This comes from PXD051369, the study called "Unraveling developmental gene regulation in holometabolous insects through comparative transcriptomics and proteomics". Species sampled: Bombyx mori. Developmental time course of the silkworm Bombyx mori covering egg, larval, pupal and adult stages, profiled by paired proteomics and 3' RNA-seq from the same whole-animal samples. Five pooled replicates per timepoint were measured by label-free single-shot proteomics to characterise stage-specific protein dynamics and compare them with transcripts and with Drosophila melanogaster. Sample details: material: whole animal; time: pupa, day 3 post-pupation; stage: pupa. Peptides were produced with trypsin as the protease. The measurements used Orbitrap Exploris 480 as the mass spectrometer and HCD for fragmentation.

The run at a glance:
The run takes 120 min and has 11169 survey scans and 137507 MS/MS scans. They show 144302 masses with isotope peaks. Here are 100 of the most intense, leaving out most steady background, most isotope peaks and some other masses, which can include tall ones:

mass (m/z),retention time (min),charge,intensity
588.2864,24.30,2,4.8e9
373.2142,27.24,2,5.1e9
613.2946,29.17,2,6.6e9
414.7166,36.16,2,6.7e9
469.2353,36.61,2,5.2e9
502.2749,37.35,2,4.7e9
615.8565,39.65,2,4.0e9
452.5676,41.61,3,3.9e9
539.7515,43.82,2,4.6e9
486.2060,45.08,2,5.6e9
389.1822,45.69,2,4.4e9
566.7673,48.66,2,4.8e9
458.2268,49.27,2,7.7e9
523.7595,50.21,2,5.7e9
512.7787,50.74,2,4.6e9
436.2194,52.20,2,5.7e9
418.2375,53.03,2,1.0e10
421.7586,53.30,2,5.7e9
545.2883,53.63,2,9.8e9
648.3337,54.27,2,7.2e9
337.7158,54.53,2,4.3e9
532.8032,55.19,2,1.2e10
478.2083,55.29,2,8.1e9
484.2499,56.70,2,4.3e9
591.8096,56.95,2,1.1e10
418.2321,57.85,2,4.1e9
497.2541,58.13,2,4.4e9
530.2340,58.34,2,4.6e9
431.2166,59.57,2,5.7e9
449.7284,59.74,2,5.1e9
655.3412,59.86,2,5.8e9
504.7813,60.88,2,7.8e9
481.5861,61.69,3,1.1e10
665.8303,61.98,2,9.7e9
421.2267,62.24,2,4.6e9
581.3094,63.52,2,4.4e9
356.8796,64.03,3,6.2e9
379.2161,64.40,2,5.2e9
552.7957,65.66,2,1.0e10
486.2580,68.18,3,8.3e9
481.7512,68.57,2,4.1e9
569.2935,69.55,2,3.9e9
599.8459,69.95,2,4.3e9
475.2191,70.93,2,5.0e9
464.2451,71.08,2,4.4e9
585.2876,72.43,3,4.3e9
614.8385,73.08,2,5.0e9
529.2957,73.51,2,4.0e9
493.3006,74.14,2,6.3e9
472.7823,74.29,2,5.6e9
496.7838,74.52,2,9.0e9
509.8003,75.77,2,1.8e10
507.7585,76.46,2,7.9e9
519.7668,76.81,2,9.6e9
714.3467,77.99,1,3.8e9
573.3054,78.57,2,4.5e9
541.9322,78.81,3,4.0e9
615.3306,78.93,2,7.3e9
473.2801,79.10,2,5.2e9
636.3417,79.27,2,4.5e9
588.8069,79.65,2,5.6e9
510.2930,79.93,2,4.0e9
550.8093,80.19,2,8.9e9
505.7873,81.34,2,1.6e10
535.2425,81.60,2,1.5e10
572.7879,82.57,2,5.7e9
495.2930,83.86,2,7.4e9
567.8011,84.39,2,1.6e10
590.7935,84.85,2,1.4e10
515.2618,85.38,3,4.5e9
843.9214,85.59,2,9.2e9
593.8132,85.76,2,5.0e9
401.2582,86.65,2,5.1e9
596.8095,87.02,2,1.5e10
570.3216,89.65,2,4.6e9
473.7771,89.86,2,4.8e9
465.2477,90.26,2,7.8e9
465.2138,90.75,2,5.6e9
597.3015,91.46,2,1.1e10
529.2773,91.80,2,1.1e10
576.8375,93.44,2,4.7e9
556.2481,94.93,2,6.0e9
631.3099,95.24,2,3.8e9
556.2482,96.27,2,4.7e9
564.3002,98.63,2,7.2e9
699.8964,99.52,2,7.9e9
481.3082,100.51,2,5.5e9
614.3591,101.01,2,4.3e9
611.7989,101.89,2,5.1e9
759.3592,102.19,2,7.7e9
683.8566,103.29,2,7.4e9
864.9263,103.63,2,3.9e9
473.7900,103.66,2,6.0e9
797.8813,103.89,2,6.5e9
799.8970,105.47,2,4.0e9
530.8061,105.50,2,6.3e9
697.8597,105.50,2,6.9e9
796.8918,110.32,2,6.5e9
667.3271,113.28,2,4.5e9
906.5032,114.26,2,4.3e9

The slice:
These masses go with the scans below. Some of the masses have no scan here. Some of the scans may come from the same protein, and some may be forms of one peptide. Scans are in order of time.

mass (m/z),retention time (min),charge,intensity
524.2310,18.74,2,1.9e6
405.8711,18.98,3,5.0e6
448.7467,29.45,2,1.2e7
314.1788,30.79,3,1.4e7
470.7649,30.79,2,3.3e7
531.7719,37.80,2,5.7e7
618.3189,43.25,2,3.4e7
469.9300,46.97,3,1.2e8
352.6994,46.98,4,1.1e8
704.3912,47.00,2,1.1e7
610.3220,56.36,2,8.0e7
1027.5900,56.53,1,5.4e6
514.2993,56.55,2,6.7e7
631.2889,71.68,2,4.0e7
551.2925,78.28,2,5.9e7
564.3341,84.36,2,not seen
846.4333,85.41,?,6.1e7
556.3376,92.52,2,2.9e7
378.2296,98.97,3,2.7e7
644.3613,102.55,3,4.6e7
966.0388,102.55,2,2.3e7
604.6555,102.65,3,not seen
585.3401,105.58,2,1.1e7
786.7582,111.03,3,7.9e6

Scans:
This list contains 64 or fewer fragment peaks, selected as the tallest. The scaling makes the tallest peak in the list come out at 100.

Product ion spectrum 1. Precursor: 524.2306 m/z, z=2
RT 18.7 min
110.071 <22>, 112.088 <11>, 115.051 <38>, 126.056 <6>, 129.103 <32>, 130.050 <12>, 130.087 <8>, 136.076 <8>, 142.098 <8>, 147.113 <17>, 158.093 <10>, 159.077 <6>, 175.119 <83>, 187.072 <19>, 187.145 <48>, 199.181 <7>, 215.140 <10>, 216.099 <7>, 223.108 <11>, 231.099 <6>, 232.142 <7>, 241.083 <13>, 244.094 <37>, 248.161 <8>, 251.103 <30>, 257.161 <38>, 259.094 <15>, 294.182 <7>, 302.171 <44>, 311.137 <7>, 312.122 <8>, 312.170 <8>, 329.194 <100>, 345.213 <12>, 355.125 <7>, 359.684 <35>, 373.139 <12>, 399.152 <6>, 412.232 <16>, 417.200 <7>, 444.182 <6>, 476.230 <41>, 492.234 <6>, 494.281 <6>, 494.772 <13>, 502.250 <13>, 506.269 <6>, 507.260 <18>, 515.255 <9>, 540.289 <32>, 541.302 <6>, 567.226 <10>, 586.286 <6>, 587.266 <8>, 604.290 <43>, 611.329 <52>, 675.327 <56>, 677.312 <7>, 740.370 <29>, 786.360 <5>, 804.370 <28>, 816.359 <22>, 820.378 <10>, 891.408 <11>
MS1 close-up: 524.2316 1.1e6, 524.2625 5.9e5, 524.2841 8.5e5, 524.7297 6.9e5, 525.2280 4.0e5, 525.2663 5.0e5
Labelled peaks: Imm-R-NH3 = 112.088; b2 = 115.051; y1-NH3 = 158.093; y1 = 175.119; a3 = 216.099; y2 = 232.142; b3 = 244.094; y3-NH3 = 312.170; y3 = 329.194; b4-H2O = 355.125; b4 = 373.139; y4-CH4SO = 412.232; y4 = 476.230; p-CH4SO++ = 492.234; y5-CH4SO = 540.289; y5-NH3 = 587.266; y5 = 604.290; y6-CH4SO = 611.329; y6 = 675.327; y7-CH4SO = 740.370; y7-H2O = 786.360; y7 = 804.370
Hits: {"GGEEAQM(+15.99)PGR": "99%"}

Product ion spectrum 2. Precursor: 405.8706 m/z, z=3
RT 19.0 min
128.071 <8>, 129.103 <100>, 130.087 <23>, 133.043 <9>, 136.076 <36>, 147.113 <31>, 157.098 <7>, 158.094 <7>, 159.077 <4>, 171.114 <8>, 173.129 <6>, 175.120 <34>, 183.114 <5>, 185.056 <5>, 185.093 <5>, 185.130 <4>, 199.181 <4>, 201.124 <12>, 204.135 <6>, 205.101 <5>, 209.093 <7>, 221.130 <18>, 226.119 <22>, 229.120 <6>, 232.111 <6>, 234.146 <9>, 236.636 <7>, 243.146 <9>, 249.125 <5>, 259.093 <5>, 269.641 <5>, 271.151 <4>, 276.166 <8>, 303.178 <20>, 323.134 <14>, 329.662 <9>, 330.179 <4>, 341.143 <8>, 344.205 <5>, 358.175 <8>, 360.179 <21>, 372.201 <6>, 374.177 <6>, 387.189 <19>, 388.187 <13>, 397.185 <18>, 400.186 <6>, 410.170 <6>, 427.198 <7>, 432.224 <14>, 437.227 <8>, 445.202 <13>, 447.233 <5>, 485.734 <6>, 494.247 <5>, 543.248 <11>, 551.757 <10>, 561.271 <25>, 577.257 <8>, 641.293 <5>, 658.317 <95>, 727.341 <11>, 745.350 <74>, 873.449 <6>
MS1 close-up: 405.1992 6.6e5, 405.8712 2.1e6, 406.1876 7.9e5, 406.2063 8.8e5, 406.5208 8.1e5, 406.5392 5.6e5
Labelled peaks: y1-NH3 = 158.094; y1 = 175.120; a2 = 201.124; b2 = 229.120; y2 = 303.178; y5++ = 329.662; int NKS = 330.179; int DNK = 358.175; y3 = 432.224; y7++ = 437.227; int DNKS = 445.202; y8-NH3++ = 485.734; y8++ = 494.247; y4-H2O = 543.248; y9++ = 551.757; y4 = 561.271; y5-NH3 = 641.293; y5 = 658.317; y6-H2O = 727.341; y6 = 745.350; y7 = 873.449
Hits: {"IDNKSPEEQR": "99%"}

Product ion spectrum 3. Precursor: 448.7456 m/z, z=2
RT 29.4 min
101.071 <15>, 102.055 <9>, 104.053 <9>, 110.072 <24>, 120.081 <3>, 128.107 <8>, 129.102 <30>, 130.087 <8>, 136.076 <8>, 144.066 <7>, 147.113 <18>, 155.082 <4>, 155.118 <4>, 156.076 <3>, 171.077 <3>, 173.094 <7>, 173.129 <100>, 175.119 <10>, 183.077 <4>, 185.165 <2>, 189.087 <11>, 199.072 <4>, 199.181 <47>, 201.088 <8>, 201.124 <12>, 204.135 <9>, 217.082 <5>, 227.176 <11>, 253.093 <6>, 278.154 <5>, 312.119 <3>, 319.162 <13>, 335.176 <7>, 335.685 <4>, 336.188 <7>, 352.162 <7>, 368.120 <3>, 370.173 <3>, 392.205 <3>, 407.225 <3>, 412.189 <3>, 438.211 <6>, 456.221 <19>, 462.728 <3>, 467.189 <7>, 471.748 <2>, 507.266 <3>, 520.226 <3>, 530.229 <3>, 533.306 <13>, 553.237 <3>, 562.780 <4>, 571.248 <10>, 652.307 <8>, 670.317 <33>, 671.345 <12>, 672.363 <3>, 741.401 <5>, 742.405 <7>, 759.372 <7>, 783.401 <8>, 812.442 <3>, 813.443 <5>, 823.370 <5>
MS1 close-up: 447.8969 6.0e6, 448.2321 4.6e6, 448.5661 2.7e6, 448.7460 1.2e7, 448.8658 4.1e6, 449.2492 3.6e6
Labelled peaks: Imm-H = 110.072; y1-H2O = 129.102; y1-NH3 = 130.087; y1 = 147.113; a2 = 199.181; y2 = 204.135; b2 = 227.176; y3 = 319.162; int VDH = 352.162; int DHN(+0.98) = 368.120; y7++ = 392.205; y4-H2O = 438.211; y4 = 456.221; int VDHN(+0.98) = 467.189; y5-H2O = 553.237; y5 = 571.248; y6-H2O = 652.307; y6 = 670.317; y7 = 783.401
Hits: {"LIVDHN(+0.98)GK": "99%"}

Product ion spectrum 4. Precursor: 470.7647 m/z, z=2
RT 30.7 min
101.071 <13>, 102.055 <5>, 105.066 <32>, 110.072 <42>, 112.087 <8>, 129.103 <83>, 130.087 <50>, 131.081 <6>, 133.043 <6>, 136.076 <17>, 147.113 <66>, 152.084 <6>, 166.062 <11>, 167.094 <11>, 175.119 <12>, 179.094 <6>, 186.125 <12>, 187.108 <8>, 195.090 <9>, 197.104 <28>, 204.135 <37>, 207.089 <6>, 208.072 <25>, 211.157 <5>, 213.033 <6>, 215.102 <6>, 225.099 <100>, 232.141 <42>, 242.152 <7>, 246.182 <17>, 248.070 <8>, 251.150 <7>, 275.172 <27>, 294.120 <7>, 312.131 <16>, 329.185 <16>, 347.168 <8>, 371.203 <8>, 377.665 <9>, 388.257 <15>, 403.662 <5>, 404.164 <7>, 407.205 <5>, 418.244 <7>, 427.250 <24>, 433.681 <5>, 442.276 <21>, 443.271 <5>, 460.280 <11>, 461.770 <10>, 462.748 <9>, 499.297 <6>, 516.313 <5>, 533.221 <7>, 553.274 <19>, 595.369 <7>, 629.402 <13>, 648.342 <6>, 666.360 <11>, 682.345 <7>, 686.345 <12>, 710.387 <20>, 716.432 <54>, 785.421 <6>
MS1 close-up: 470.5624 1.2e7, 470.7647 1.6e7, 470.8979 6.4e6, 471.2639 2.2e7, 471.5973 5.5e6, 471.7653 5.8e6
Labelled peaks: Imm-Q = 101.071; Imm-H = 110.072; y1-H2O = 129.103; y1-NH3 = 130.087; y1 = 147.113; y2-H2O = 186.125; y2-NH3 = 187.108; a2 = 197.104; y2 = 204.135; b2-H2O = 207.089; b2 = 225.099; int LQ = 242.152; y3 = 275.172; b3-H2O = 294.120; b3 = 312.131; int SLQ = 329.185; y4 = 388.257; b4-H2O = 407.205; y8-H2O++ = 418.244; y8++ = 427.250; y5 = 516.313; b5 = 553.274; y6 = 629.402; b6-H2O = 648.342; b6 = 666.360; y7 = 716.432
Hits: {"SHSLQLAGK": "99%"}

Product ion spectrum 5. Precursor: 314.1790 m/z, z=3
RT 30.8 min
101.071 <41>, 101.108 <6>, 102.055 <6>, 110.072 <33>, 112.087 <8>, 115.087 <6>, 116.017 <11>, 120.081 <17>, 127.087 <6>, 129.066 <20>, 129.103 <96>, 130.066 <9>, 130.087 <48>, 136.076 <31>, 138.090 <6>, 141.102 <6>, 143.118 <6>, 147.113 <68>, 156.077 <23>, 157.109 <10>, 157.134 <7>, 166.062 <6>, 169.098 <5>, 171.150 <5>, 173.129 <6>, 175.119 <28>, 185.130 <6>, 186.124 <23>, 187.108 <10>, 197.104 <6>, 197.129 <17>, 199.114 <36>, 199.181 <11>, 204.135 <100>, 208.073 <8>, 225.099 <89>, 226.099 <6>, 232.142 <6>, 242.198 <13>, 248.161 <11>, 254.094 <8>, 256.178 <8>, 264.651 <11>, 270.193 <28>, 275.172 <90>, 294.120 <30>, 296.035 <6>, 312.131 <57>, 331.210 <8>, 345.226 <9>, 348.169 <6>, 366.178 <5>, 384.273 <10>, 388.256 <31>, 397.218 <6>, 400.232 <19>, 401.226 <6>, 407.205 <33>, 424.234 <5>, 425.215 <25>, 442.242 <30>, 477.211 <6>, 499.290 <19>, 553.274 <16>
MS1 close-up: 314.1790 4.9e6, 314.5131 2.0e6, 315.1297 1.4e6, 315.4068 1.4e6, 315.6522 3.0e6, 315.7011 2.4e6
The same neutral mass as scan 4, in a different charge state and at about the same time. The peaks in common include that scan's b2, b3, b5, y1, y2, y3 and y4.
Labelled peaks: Imm-Q = 101.071; Imm-K = 101.108; Imm-H = 110.072; int AG = 129.066; y1-H2O = 129.103; y1-NH3 = 130.087; y3++ = 138.090; y1 = 147.113; int LA-CO = 157.134; int LA = 185.130; y2-H2O = 186.124; y2-NH3 = 187.108; a2 = 197.104; y2 = 204.135; b2 = 225.099; y3 = 275.172; b3-H2O = 294.120; b3 = 312.131; y4 = 388.256; a4 = 397.218; b4-H2O = 407.205; b4 = 425.215; y5-NH3 = 499.290; b5 = 553.274
Hits: {"SHSLQLAGK": "99%"}

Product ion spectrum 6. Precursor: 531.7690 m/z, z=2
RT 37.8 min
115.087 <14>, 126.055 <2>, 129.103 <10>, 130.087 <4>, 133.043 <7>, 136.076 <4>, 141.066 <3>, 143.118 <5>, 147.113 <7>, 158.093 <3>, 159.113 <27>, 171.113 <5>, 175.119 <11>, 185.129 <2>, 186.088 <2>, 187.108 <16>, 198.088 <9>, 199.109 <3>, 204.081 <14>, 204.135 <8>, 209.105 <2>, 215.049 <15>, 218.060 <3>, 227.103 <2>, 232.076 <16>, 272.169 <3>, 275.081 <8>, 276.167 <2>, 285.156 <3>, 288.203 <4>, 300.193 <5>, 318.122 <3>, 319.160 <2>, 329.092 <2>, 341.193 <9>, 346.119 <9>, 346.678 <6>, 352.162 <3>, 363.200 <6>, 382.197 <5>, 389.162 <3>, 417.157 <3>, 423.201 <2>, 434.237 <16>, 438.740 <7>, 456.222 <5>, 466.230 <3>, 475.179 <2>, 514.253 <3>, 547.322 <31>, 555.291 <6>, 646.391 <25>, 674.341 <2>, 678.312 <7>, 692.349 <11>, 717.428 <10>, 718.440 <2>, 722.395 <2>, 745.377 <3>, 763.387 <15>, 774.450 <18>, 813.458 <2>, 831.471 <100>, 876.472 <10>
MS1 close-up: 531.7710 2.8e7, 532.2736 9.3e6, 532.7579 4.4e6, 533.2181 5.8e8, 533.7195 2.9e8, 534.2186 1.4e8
Labelled peaks: Imm-C(cam) = 133.043; int AV-CO = 143.118; y1-NH3 = 158.093; int AV = 171.113; y1 = 175.119; int LA = 185.129; int GGA = 186.088; a2 = 204.081; int C(+57.02)G = 218.060; b2 = 232.076; int C(+57.02)GG = 275.081; y2 = 276.167; int GGAV = 285.156; a4 = 318.122; b4 = 346.119; y3 = 363.200; a5 = 389.162; b5 = 417.157; y4 = 434.237; y5 = 547.322; y6 = 646.391; y7 = 717.428; y8 = 774.450; y9-H2O = 813.458; y9 = 831.471
Hits: {"AC(+57.02)GGAVLASTR": "90%"}

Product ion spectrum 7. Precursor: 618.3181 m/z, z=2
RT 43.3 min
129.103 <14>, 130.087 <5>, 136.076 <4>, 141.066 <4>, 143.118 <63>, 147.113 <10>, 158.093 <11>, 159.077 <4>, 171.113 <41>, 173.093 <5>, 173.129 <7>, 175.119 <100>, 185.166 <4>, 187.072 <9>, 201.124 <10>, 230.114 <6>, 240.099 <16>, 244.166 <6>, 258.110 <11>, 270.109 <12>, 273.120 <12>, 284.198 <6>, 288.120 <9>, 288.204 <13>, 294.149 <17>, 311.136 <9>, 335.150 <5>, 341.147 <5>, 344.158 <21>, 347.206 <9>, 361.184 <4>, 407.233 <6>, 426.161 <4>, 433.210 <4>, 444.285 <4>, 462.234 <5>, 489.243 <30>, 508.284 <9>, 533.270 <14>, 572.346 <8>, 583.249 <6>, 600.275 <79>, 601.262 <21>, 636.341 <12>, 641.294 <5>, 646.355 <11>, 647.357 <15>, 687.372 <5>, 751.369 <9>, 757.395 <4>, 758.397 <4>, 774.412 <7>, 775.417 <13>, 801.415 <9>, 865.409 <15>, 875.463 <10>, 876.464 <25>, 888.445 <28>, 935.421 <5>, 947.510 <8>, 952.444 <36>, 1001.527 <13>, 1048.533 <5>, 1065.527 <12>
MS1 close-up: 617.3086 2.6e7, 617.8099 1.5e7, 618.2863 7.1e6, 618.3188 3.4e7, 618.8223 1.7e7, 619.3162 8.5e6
Labelled peaks: y1-H2O = 129.103; y1-NH3 = 130.087; a2 = 143.118; y1 = 147.113; b2 = 171.113; int GAT = 230.114; b3 = 284.198; y2 = 294.149; y3 = 407.233; y8++ = 433.210; y4-CH4SO = 444.285; y4 = 508.284; y10++ = 533.270; y6-CH4SO = 572.346; y6 = 636.341; y7-CH4SO = 687.372; y7 = 751.369; y8-CH4SO = 801.415; y8 = 865.409; y9-CH4SO = 888.445; y9-NH3 = 935.421; y9 = 952.444; y10-CH4SO = 1001.527; y10 = 1065.527
Hits: {"AVISNDGATIM(+15.99)K": "99%"}
Likely co-fragmented peptide: ADTATQLADTAR/2 at m/z 617.31, with y1 = 175.119; b2 = 187.072; b3 = 288.120; y3 = 347.206; y4 = 462.234; y6 = 646.355; y7 = 774.412; y8 = 875.463

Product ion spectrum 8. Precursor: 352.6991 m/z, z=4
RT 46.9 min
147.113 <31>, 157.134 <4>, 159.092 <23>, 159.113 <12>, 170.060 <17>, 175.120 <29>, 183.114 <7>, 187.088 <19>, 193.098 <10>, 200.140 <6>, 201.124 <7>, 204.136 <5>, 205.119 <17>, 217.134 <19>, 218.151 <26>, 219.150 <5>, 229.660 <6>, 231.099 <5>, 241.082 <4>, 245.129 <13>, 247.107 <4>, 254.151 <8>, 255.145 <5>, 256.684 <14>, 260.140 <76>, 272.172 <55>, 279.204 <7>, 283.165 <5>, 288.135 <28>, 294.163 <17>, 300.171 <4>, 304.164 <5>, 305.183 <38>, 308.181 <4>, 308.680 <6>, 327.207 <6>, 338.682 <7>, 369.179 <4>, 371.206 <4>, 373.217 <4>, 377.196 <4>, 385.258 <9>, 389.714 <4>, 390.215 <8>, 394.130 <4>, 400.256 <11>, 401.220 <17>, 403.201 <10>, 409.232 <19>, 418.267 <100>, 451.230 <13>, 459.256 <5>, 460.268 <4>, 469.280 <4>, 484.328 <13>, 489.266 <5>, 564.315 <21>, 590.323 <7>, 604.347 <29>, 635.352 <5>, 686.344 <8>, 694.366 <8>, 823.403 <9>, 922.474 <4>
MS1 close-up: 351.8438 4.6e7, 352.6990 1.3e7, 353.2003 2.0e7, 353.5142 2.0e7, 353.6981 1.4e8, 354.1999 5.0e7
Labelled peaks: y1 = 175.120; y3++ = 205.119; y2-NH3 = 255.145; y2 = 272.172; y5++ = 283.165; y6-H2O++ = 338.682; y7-H2O++ = 403.201; y3 = 409.232; b4-NH3 = 469.280; y6 = 694.366; y7 = 823.403; y8 = 922.474
Hits: {"LKPFVEEGVHPR": "99%"}

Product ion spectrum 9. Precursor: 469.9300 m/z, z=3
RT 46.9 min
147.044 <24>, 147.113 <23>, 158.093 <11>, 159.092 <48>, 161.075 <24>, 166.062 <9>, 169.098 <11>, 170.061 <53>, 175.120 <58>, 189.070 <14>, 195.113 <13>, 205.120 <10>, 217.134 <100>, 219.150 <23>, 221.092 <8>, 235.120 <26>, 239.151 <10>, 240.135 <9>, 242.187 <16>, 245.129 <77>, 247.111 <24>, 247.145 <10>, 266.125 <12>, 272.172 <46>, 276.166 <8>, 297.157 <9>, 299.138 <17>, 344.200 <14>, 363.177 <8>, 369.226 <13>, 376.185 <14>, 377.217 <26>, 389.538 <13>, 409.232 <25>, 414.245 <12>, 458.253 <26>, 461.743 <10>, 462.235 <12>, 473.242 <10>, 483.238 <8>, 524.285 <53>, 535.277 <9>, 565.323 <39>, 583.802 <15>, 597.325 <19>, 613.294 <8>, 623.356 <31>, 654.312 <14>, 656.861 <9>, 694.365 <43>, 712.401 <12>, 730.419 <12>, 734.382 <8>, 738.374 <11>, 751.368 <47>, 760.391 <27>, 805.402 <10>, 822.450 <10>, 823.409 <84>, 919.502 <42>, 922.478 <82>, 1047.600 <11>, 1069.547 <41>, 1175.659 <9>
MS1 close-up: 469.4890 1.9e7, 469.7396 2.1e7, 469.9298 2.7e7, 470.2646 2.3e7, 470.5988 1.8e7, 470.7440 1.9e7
Same neutral mass as scan 8, at another charge and at about the same time. Recurring here: scan 8's y1, y2, y3, y3++, y6, y7 and y8.
Labelled peaks: y1-NH3 = 158.093; y1 = 175.120; y3++ = 205.120; b2 = 242.187; y2 = 272.172; int PFV = 344.200; int FVE = 376.185; y10+++ = 389.538; y3 = 409.232; y8++ = 461.743; int PFVE = 473.242; y9++ = 535.277; y5 = 565.323; y10++ = 583.802; y6 = 694.365; y7-H2O = 805.402; y7 = 823.409; y8 = 922.478; y9 = 1069.547
Hits: {"LKPFVEEGVHPR": "99%"}
Likely co-fragmented peptide: YGMNPHQKPAQVFTTR/4 at m/z 469.49, with b2 = 221.092; y2 = 276.166; y3 = 377.217; y4 = 524.285; y5 = 623.356; y7 = 822.450; y8 = 919.502; y9 = 1047.600; y10 = 1175.659

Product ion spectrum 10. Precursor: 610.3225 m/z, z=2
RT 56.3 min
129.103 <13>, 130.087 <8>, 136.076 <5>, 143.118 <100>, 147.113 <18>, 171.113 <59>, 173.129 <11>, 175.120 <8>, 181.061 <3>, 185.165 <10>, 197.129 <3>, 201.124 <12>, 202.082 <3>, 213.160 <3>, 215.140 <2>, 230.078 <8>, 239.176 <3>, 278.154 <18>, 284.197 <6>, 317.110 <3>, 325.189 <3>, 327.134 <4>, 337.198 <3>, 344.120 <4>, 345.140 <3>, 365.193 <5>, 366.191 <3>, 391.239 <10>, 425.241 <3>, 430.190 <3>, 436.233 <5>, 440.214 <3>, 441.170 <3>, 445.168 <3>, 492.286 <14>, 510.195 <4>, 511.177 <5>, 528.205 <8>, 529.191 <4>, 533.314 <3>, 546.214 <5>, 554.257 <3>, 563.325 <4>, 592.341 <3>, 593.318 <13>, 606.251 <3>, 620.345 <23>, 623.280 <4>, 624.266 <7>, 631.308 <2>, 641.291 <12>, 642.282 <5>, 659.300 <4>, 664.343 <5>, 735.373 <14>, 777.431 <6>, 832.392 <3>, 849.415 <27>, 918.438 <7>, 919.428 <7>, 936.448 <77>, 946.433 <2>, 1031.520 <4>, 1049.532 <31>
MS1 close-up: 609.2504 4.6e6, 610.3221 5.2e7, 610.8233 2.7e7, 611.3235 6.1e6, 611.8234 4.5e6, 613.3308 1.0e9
Against scan 7, this peptide measures about 15.99 Da lighter. The peaks in common include that scan's b2, b3 and y1. Shifted by that mass: scan 7's y2 to 278.154, y3 to 391.239, y4 to 492.286, y6 to 620.345, y7 to 735.373.
Labelled peaks: y1-H2O = 129.103; y1-NH3 = 130.087; a2 = 143.118; y1 = 147.113; b2 = 171.113; int IS-CO = 173.129; int VI-CO = 185.165; int TI-H2O = 197.129; int IS = 201.124; int SN = 202.082; int VI = 213.160; int TI = 215.140; int ND = 230.078; y2 = 278.154; b3 = 284.197; int SND = 317.110; int DGAT = 345.140; y3 = 391.239; y4 = 492.286; y5 = 563.325; y6 = 620.345; y7 = 735.373; y8-NH3 = 832.392; y8 = 849.415; y9-H2O = 918.438; y9-NH3 = 919.428; y9 = 936.448; y10-H2O = 1031.520; y10 = 1049.532
Hits: {"AVISNDGATIMK": "99%"}

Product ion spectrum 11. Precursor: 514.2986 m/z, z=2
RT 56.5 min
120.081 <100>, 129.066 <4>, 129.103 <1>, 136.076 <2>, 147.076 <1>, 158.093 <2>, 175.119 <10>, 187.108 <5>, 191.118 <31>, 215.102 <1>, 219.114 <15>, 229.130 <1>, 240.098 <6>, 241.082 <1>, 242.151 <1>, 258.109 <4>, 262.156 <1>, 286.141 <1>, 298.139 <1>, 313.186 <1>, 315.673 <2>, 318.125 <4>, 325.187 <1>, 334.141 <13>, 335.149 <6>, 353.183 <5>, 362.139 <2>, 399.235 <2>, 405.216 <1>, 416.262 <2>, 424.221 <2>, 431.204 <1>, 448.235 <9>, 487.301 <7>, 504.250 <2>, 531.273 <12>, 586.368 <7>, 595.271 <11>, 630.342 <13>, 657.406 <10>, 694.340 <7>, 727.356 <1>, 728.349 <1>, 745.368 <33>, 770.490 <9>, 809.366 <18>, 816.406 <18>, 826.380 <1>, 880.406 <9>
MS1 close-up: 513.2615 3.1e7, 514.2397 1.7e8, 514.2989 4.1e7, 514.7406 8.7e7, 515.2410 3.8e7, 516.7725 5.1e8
Labelled peaks: y1-NH3 = 158.093; y1 = 175.119; y2-NH3 = 229.130; b2-H2O = 240.098; b2-NH3 = 241.082; b2 = 258.109; b3-H2O = 353.183; y4-NH3 = 399.235; y4 = 416.262; b4-H2O = 424.221; y5 = 487.301; y6 = 586.368; y7 = 657.406; y8 = 770.490
Hits: {"EQLAVAAVAR": "99%"}

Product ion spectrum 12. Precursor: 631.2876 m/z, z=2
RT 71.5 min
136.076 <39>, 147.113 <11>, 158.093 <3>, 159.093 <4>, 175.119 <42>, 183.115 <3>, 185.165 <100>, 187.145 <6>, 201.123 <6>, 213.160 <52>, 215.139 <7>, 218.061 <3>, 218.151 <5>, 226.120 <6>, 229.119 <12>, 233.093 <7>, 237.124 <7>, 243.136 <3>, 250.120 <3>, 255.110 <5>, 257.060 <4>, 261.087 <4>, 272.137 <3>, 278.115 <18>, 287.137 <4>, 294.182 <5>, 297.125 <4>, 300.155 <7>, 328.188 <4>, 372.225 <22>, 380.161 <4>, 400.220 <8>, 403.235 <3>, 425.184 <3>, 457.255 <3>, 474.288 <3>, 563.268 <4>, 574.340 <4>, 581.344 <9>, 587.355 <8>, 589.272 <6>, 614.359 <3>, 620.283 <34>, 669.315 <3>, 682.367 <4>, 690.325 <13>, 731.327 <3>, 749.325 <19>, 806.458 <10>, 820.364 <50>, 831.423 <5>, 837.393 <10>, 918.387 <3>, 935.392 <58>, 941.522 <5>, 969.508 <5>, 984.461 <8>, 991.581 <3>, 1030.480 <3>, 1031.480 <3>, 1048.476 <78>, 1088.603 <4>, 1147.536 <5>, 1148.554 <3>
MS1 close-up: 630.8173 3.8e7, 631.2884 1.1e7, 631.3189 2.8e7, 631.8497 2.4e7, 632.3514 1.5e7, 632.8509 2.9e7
Labelled peaks: Imm-Y = 136.076; y1 = 147.113; y2-NH3 = 201.123; y2 = 218.151; int PGA = 226.120; a2 = 250.120; b2-NH3 = 261.087; b2 = 278.115; y4 = 372.225; b3 = 425.184; y6 = 589.272; y7 = 690.325; y8-NH3 = 820.364; y8 = 837.393; y9 = 984.461
Hits: {"YNFFTGC(+57.02)PGAK": "99%"}

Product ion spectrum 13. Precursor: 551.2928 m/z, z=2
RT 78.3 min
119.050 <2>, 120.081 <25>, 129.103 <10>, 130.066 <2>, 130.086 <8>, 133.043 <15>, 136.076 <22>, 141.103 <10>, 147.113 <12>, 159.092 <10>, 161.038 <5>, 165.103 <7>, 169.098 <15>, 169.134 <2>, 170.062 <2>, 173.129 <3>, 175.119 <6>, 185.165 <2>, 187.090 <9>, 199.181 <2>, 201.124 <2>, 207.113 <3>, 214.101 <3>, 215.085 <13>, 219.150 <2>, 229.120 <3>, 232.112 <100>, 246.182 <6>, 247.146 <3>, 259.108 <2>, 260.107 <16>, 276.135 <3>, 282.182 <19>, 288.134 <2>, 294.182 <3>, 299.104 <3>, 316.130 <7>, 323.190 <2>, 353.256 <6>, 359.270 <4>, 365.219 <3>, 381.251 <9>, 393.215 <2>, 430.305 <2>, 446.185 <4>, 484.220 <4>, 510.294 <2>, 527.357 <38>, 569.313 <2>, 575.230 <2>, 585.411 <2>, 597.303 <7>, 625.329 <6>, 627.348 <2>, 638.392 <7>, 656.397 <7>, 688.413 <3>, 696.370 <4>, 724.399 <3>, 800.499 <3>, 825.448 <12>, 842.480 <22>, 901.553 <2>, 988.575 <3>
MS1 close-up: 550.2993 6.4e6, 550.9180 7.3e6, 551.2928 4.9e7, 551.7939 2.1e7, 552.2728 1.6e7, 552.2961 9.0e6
Labelled peaks: y1-H2O = 129.103; y1-NH3 = 130.086; a1 = 133.043; int PA-CO = 141.103; y1 = 147.113; Imm-W = 159.092; int PA = 169.098; a2 = 232.112; y2 = 246.182; b2 = 260.107; int PAL = 282.182; int WE-CO = 288.134; int WE = 316.130; y3 = 359.270; int PALV = 381.251; y4 = 430.305; b3 = 446.185; int WEPA = 484.220; y5 = 527.357; b4 = 575.230; y6-H2O = 638.392; y6 = 656.397; y7-NH3 = 825.448; y7 = 842.480
Hits: {"C(+57.02)VWEPALVK": "99%"}

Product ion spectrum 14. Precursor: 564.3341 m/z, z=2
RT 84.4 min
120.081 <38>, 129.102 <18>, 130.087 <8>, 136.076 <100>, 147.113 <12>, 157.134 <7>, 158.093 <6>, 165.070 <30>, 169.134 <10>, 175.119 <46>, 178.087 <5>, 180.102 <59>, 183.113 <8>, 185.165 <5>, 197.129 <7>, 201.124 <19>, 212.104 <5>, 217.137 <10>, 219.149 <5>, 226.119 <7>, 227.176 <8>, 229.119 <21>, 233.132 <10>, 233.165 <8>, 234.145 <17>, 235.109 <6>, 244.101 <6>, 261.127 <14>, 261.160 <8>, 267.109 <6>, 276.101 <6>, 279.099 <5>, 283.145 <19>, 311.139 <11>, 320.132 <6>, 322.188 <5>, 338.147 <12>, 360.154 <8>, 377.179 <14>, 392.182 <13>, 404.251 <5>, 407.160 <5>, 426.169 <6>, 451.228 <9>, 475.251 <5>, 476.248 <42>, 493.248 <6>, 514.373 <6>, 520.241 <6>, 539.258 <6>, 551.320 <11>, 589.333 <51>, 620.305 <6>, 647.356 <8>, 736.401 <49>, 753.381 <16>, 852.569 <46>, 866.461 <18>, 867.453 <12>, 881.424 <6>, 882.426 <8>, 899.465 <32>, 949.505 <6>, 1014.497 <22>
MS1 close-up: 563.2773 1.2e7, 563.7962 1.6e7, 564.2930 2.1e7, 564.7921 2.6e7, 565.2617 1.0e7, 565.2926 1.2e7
Labelled peaks: y1-NH3 = 158.093; y1 = 175.119; b2-CH4SO = 212.104; b2 = 276.101; y4 = 514.373; y7 = 852.569
Hits: {"M(+15.99)QPQILLLR": "90%"}
Likely co-fragmented peptide: LDYFIVSDR/2 at m/z 564.29, with b2 = 229.119; y3 = 377.179; b3 = 392.182; y4 = 476.248; y5 = 589.333; y6 = 736.401; y7 = 899.465

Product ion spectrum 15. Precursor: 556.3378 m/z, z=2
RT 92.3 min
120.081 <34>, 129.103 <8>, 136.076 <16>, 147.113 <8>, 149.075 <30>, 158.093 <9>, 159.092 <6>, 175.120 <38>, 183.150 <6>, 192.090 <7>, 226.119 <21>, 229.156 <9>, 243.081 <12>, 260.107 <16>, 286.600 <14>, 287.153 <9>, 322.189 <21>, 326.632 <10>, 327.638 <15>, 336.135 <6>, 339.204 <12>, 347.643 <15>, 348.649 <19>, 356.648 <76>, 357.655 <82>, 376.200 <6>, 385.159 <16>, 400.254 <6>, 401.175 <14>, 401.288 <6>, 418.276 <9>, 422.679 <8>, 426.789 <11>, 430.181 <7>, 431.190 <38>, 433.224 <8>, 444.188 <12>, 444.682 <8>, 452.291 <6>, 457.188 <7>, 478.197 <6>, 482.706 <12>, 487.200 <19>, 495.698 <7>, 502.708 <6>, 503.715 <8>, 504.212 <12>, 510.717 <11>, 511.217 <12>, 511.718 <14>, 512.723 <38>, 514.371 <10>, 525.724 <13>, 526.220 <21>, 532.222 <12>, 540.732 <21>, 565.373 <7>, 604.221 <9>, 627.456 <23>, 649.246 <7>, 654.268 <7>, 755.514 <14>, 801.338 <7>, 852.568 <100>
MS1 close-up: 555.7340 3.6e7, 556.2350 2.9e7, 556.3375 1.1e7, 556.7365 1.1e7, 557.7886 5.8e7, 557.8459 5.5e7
Against scan 14, this peptide measures about 15.99 Da lighter. The peaks in common include that scan's y1, y4 and y7. Shifted by that mass: scan 14's b2 to 260.107.
Labelled peaks: y1-NH3 = 158.093; y1 = 175.120; b2-NH3 = 243.081; b2 = 260.107; int PQI = 339.204; y3 = 401.288; y7-NH3++ = 418.276; y7++ = 426.789; int PQIL = 452.291; y4 = 514.371; int PQILL = 565.373; y5 = 627.456; y6 = 755.514; y7 = 852.568
Hits: {"MQPQILLLR": "99%"}

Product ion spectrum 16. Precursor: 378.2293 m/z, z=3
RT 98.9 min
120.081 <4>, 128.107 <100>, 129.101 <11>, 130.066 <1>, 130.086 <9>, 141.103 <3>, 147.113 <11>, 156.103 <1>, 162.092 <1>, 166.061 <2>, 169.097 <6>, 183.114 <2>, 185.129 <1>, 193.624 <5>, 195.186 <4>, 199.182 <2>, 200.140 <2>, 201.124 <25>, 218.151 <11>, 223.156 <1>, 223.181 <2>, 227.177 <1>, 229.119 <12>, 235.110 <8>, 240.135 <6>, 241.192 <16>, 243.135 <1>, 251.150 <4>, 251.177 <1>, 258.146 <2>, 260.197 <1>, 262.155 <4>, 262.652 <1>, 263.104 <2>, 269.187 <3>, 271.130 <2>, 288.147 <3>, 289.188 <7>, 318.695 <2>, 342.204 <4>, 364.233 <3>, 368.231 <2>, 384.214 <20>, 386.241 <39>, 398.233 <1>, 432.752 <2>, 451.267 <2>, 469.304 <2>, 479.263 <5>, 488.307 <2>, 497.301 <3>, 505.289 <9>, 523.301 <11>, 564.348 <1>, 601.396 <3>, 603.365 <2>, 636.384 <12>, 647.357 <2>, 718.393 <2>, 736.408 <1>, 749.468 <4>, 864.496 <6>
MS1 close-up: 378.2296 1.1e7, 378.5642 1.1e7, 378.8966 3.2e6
Labelled peaks: a1 = 128.107; y1-H2O = 129.101; y1-NH3 = 130.086; int PA-CO = 141.103; y1 = 147.113; b1 = 156.103; int PA = 169.097; y4++ = 193.624; int II-CO = 199.182; y2-H2O = 200.140; y2-NH3 = 201.124; y2 = 218.151; int IH-CO = 223.156; int II = 227.177; int LD = 229.119; int PAA = 240.135; a2 = 241.192; int IH = 251.150; b2-H2O = 251.177; y5++ = 262.155; b2 = 269.187; y3 = 289.188; y6++ = 318.695; int LDI = 342.204; int IIH = 364.233; y4-H2O = 368.231; b3 = 384.214; y4 = 386.241; y8++ = 432.752; a4 = 469.304; int DIIH = 479.263; b4 = 497.301; y5 = 523.301; y6 = 636.384; y7 = 749.468; y8 = 864.496
Hits: {"(+42.01)-LLDIIHPAAK": "90%"}

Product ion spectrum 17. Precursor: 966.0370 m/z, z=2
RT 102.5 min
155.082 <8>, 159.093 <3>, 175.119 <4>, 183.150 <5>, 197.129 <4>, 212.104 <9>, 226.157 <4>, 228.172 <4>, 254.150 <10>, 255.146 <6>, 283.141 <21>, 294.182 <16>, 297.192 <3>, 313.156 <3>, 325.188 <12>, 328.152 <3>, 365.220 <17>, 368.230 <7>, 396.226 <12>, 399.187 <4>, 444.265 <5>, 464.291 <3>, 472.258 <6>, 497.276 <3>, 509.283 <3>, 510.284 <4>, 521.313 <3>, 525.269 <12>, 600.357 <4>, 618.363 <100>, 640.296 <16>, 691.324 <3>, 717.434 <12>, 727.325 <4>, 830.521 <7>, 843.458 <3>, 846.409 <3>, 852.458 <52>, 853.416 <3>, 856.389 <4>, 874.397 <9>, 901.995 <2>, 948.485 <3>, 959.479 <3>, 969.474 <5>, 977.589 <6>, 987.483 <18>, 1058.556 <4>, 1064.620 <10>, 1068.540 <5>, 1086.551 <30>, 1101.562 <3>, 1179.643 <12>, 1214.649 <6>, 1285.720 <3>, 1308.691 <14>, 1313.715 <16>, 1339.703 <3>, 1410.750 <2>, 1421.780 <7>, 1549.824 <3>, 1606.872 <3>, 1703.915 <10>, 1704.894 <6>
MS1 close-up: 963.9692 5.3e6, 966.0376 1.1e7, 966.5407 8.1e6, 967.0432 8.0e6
Labelled peaks: int PG = 155.082; int VP = 197.129; int PGG = 212.104; b2 = 228.172; int VPG = 254.150; int PGGA = 283.141; y2 = 294.182; int PGVA = 325.188; y3 = 365.220; int PGGAL = 396.226; y4 = 464.291; int PGVAF = 472.258; y5 = 521.313; int PGGALE = 525.269; y6 = 618.363; y7 = 717.434; y8 = 830.521; y17-H2O++ = 843.458; y17++ = 852.458; y18++ = 901.995; y9 = 977.589; y10 = 1064.620; b11 = 1101.562; y11 = 1179.643; b12 = 1214.649; a13 = 1285.720; y12 = 1308.691; b13 = 1313.715; y13 = 1421.780; y15 = 1549.824; y16 = 1606.872; y17 = 1703.915
Hits: {"KVPGGALEDSFLVPGVAFK": "99%"}

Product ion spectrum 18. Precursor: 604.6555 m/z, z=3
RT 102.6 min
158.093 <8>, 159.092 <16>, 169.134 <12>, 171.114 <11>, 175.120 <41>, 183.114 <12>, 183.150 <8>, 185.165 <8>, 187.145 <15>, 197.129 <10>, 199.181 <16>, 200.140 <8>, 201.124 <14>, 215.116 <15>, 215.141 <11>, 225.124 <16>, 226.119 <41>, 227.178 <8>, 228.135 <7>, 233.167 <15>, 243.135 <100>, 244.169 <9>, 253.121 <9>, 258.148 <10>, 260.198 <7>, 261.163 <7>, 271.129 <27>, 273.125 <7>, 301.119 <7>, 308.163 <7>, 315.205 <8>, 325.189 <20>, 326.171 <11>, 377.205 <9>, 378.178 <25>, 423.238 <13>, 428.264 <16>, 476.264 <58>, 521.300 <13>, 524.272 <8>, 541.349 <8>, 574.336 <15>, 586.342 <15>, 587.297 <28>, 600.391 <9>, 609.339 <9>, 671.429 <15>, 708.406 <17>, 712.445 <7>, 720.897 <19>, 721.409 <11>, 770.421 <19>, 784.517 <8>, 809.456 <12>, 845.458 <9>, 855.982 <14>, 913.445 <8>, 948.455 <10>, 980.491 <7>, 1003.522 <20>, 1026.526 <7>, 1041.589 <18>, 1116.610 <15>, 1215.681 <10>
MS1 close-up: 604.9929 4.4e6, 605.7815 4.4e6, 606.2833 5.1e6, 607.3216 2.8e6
Labelled peaks: a2 = 243.135; b2-H2O = 253.121; y2-H2O = 258.148; b2 = 271.129; int PQV = 325.189; y3 = 377.205; int HTAL = 423.238; y4 = 524.272; y6 = 708.406; y13++ = 720.897; b7 = 809.456; b9 = 1003.522; y10 = 1116.610; y11 = 1215.681
Hits: {"(+42.01)-DLTPQVLGHTALFTEK": "75%"}

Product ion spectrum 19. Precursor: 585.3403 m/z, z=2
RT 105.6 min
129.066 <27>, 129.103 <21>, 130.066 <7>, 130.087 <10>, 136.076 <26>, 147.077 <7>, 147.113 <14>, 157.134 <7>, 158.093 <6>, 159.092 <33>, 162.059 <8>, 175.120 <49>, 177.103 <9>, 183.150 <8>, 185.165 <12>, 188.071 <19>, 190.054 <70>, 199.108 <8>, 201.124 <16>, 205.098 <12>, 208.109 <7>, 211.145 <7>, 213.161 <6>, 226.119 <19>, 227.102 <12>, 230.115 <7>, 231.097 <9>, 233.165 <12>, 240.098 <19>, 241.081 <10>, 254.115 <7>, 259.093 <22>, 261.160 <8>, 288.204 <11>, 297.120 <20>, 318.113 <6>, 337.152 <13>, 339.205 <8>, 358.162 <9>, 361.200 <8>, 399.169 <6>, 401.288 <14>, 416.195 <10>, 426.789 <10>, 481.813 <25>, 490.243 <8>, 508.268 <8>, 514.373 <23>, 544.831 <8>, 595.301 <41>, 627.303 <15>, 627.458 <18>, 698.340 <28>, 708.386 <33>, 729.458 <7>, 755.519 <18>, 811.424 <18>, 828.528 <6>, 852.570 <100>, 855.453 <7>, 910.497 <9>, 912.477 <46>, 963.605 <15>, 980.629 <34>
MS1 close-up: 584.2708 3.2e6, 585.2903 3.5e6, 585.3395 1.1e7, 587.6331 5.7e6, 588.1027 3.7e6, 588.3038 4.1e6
Compared with scan 14, the neutral mass is about 42.01 Da heavier. The peaks in common include scan 14's y1, y4 and y7. Moved by the same mass: that scan's b2 to 318.113.
Labelled peaks: y1-NH3 = 158.093; a1 = 162.059; y1 = 175.120; b1 = 190.054; b2-CH4SO = 254.115; y2 = 288.204; b2 = 318.113; int PQI = 339.205; y3 = 401.288; y7++ = 426.789; y4 = 514.373; y5 = 627.458; y6 = 755.519; y7 = 852.570; y8-NH3 = 963.605; y8 = 980.629
Hits: {"(+42.01)-M(+15.99)QPQILLLR": "99%"}

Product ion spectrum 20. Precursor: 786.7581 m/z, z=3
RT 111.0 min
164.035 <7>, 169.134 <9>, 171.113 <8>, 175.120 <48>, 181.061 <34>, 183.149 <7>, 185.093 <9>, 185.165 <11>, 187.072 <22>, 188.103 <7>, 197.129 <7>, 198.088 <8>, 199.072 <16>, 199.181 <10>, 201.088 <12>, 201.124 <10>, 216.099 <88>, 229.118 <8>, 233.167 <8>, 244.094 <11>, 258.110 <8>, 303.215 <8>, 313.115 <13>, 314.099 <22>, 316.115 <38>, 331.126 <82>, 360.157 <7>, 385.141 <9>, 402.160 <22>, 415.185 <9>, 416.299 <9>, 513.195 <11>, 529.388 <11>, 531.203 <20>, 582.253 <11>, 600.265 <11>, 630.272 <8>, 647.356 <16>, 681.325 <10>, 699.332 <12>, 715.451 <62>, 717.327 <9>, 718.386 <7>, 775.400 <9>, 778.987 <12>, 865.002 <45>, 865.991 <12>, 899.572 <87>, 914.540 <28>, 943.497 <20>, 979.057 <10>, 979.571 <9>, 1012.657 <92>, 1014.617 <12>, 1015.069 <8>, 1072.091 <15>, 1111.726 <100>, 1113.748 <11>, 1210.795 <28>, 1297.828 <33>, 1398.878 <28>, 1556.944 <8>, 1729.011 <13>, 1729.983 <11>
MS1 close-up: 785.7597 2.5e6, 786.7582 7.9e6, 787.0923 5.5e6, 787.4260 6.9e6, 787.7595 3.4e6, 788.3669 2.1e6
Labelled peaks: y1 = 175.120; int DA = 187.072; a2 = 188.103; b2-H2O = 198.088; b2-NH3 = 199.072; int AE = 201.088; int EV-CO = 201.124; b2 = 216.099; int EV = 229.118; int QD = 244.094; int AGE = 258.110; y2 = 303.215; b3-H2O = 313.115; b3-NH3 = 314.099; int DAE = 316.115; b3 = 331.126; b4-NH3 = 385.141; b4 = 402.160; int DAEV = 415.185; y3 = 416.299; b5-H2O = 513.195; y4 = 529.388; b5 = 531.203; b6 = 630.272; y6 = 715.451; y17++ = 865.002; y8 = 899.572; y18++ = 914.540; y19++ = 979.057; y9 = 1012.657; y21++ = 1072.091; y10 = 1111.726; y11 = 1210.795; y12 = 1297.828; y13 = 1398.878; y15 = 1556.944; y17 = 1729.011
Hits: {"SQDAEVGDGTTSVVILAGEILKR": "99%"}

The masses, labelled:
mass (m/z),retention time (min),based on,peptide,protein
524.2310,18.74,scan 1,GGEEAQM(+15.99)PGR,T-complex protein 1 subunit eta (A0A8R2APR7)
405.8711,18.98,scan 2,IDNKSPEEQR,T-complex protein 1 subunit eta (A0A8R2APR7)
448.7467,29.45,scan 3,LIVDHN(+0.98)GK,T-complex protein 1 subunit eta (A0A8R2APR7)
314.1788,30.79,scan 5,SHSLQLAGK,T-complex protein 1 subunit eta (A0A8R2APR7)
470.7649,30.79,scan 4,SHSLQLAGK,T-complex protein 1 subunit eta (A0A8R2APR7)
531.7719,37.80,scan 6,AC(+57.02)GGAVLASTR,T-complex protein 1 subunit eta (A0A8R2APR7)
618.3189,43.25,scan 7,AVISNDGATIM(+15.99)K,T-complex protein 1 subunit eta (A0A8R2APR7)
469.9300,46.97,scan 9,LKPFVEEGVHPR,T-complex protein 1 subunit eta (A0A8R2APR7)
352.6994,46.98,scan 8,LKPFVEEGVHPR,T-complex protein 1 subunit eta (A0A8R2APR7)
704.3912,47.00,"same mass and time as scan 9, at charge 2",LKPFVEEGVHPR,T-complex protein 1 subunit eta (A0A8R2APR7)
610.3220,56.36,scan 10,AVISNDGATIMK,T-complex protein 1 subunit eta (A0A8R2APR7)
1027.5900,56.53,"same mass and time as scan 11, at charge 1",EQLAVAAVAR,T-complex protein 1 subunit eta (A0A8R2APR7)
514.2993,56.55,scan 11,EQLAVAAVAR,T-complex protein 1 subunit eta (A0A8R2APR7)
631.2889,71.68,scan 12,YNFFTGC(+57.02)PGAK,T-complex protein 1 subunit eta (A0A8R2APR7)
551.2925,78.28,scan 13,C(+57.02)VWEPALVK,T-complex protein 1 subunit eta (A0A8R2APR7)
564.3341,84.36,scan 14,M(+15.99)QPQILLLR,T-complex protein 1 subunit eta (A0A8R2APR7)
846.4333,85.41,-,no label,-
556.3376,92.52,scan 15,MQPQILLLR,T-complex protein 1 subunit eta (A0A8R2APR7)
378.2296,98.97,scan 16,(+42.01)-LLDIIHPAAK,T-complex protein 1 subunit eta (A0A8R2APR7)
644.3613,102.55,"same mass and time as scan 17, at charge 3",KVPGGALEDSFLVPGVAFK,T-complex protein 1 subunit eta (A0A8R2APR7)
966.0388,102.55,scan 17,KVPGGALEDSFLVPGVAFK,T-complex protein 1 subunit eta (A0A8R2APR7)
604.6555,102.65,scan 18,(+42.01)-DLTPQVLGHTALFTEK (uncertain),"T-complex protein 1 subunit eta (A0A8R2APR7), if the peptide is right"
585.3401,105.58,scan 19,(+42.01)-M(+15.99)QPQILLLR,T-complex protein 1 subunit eta (A0A8R2APR7)
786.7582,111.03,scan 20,SQDAEVGDGTTSVVILAGEILKR,T-complex protein 1 subunit eta (A0A8R2APR7)

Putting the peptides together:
- Scans 1, 2, 3, 4, 5, 6, 7, 8, 9, 10, 11, 12, 13, 14, 15, 16, 17, 19 and 20: 14 peptides of T-complex protein 1 subunit eta (A0A8R2APR7). These scans cover residues 1-9, 47-76, 84-118, 142-151, 199-217, 325-335, 358-368, 422-440, 491-499 and 525-534 of its 542 residues. Scan 18 may belong here too.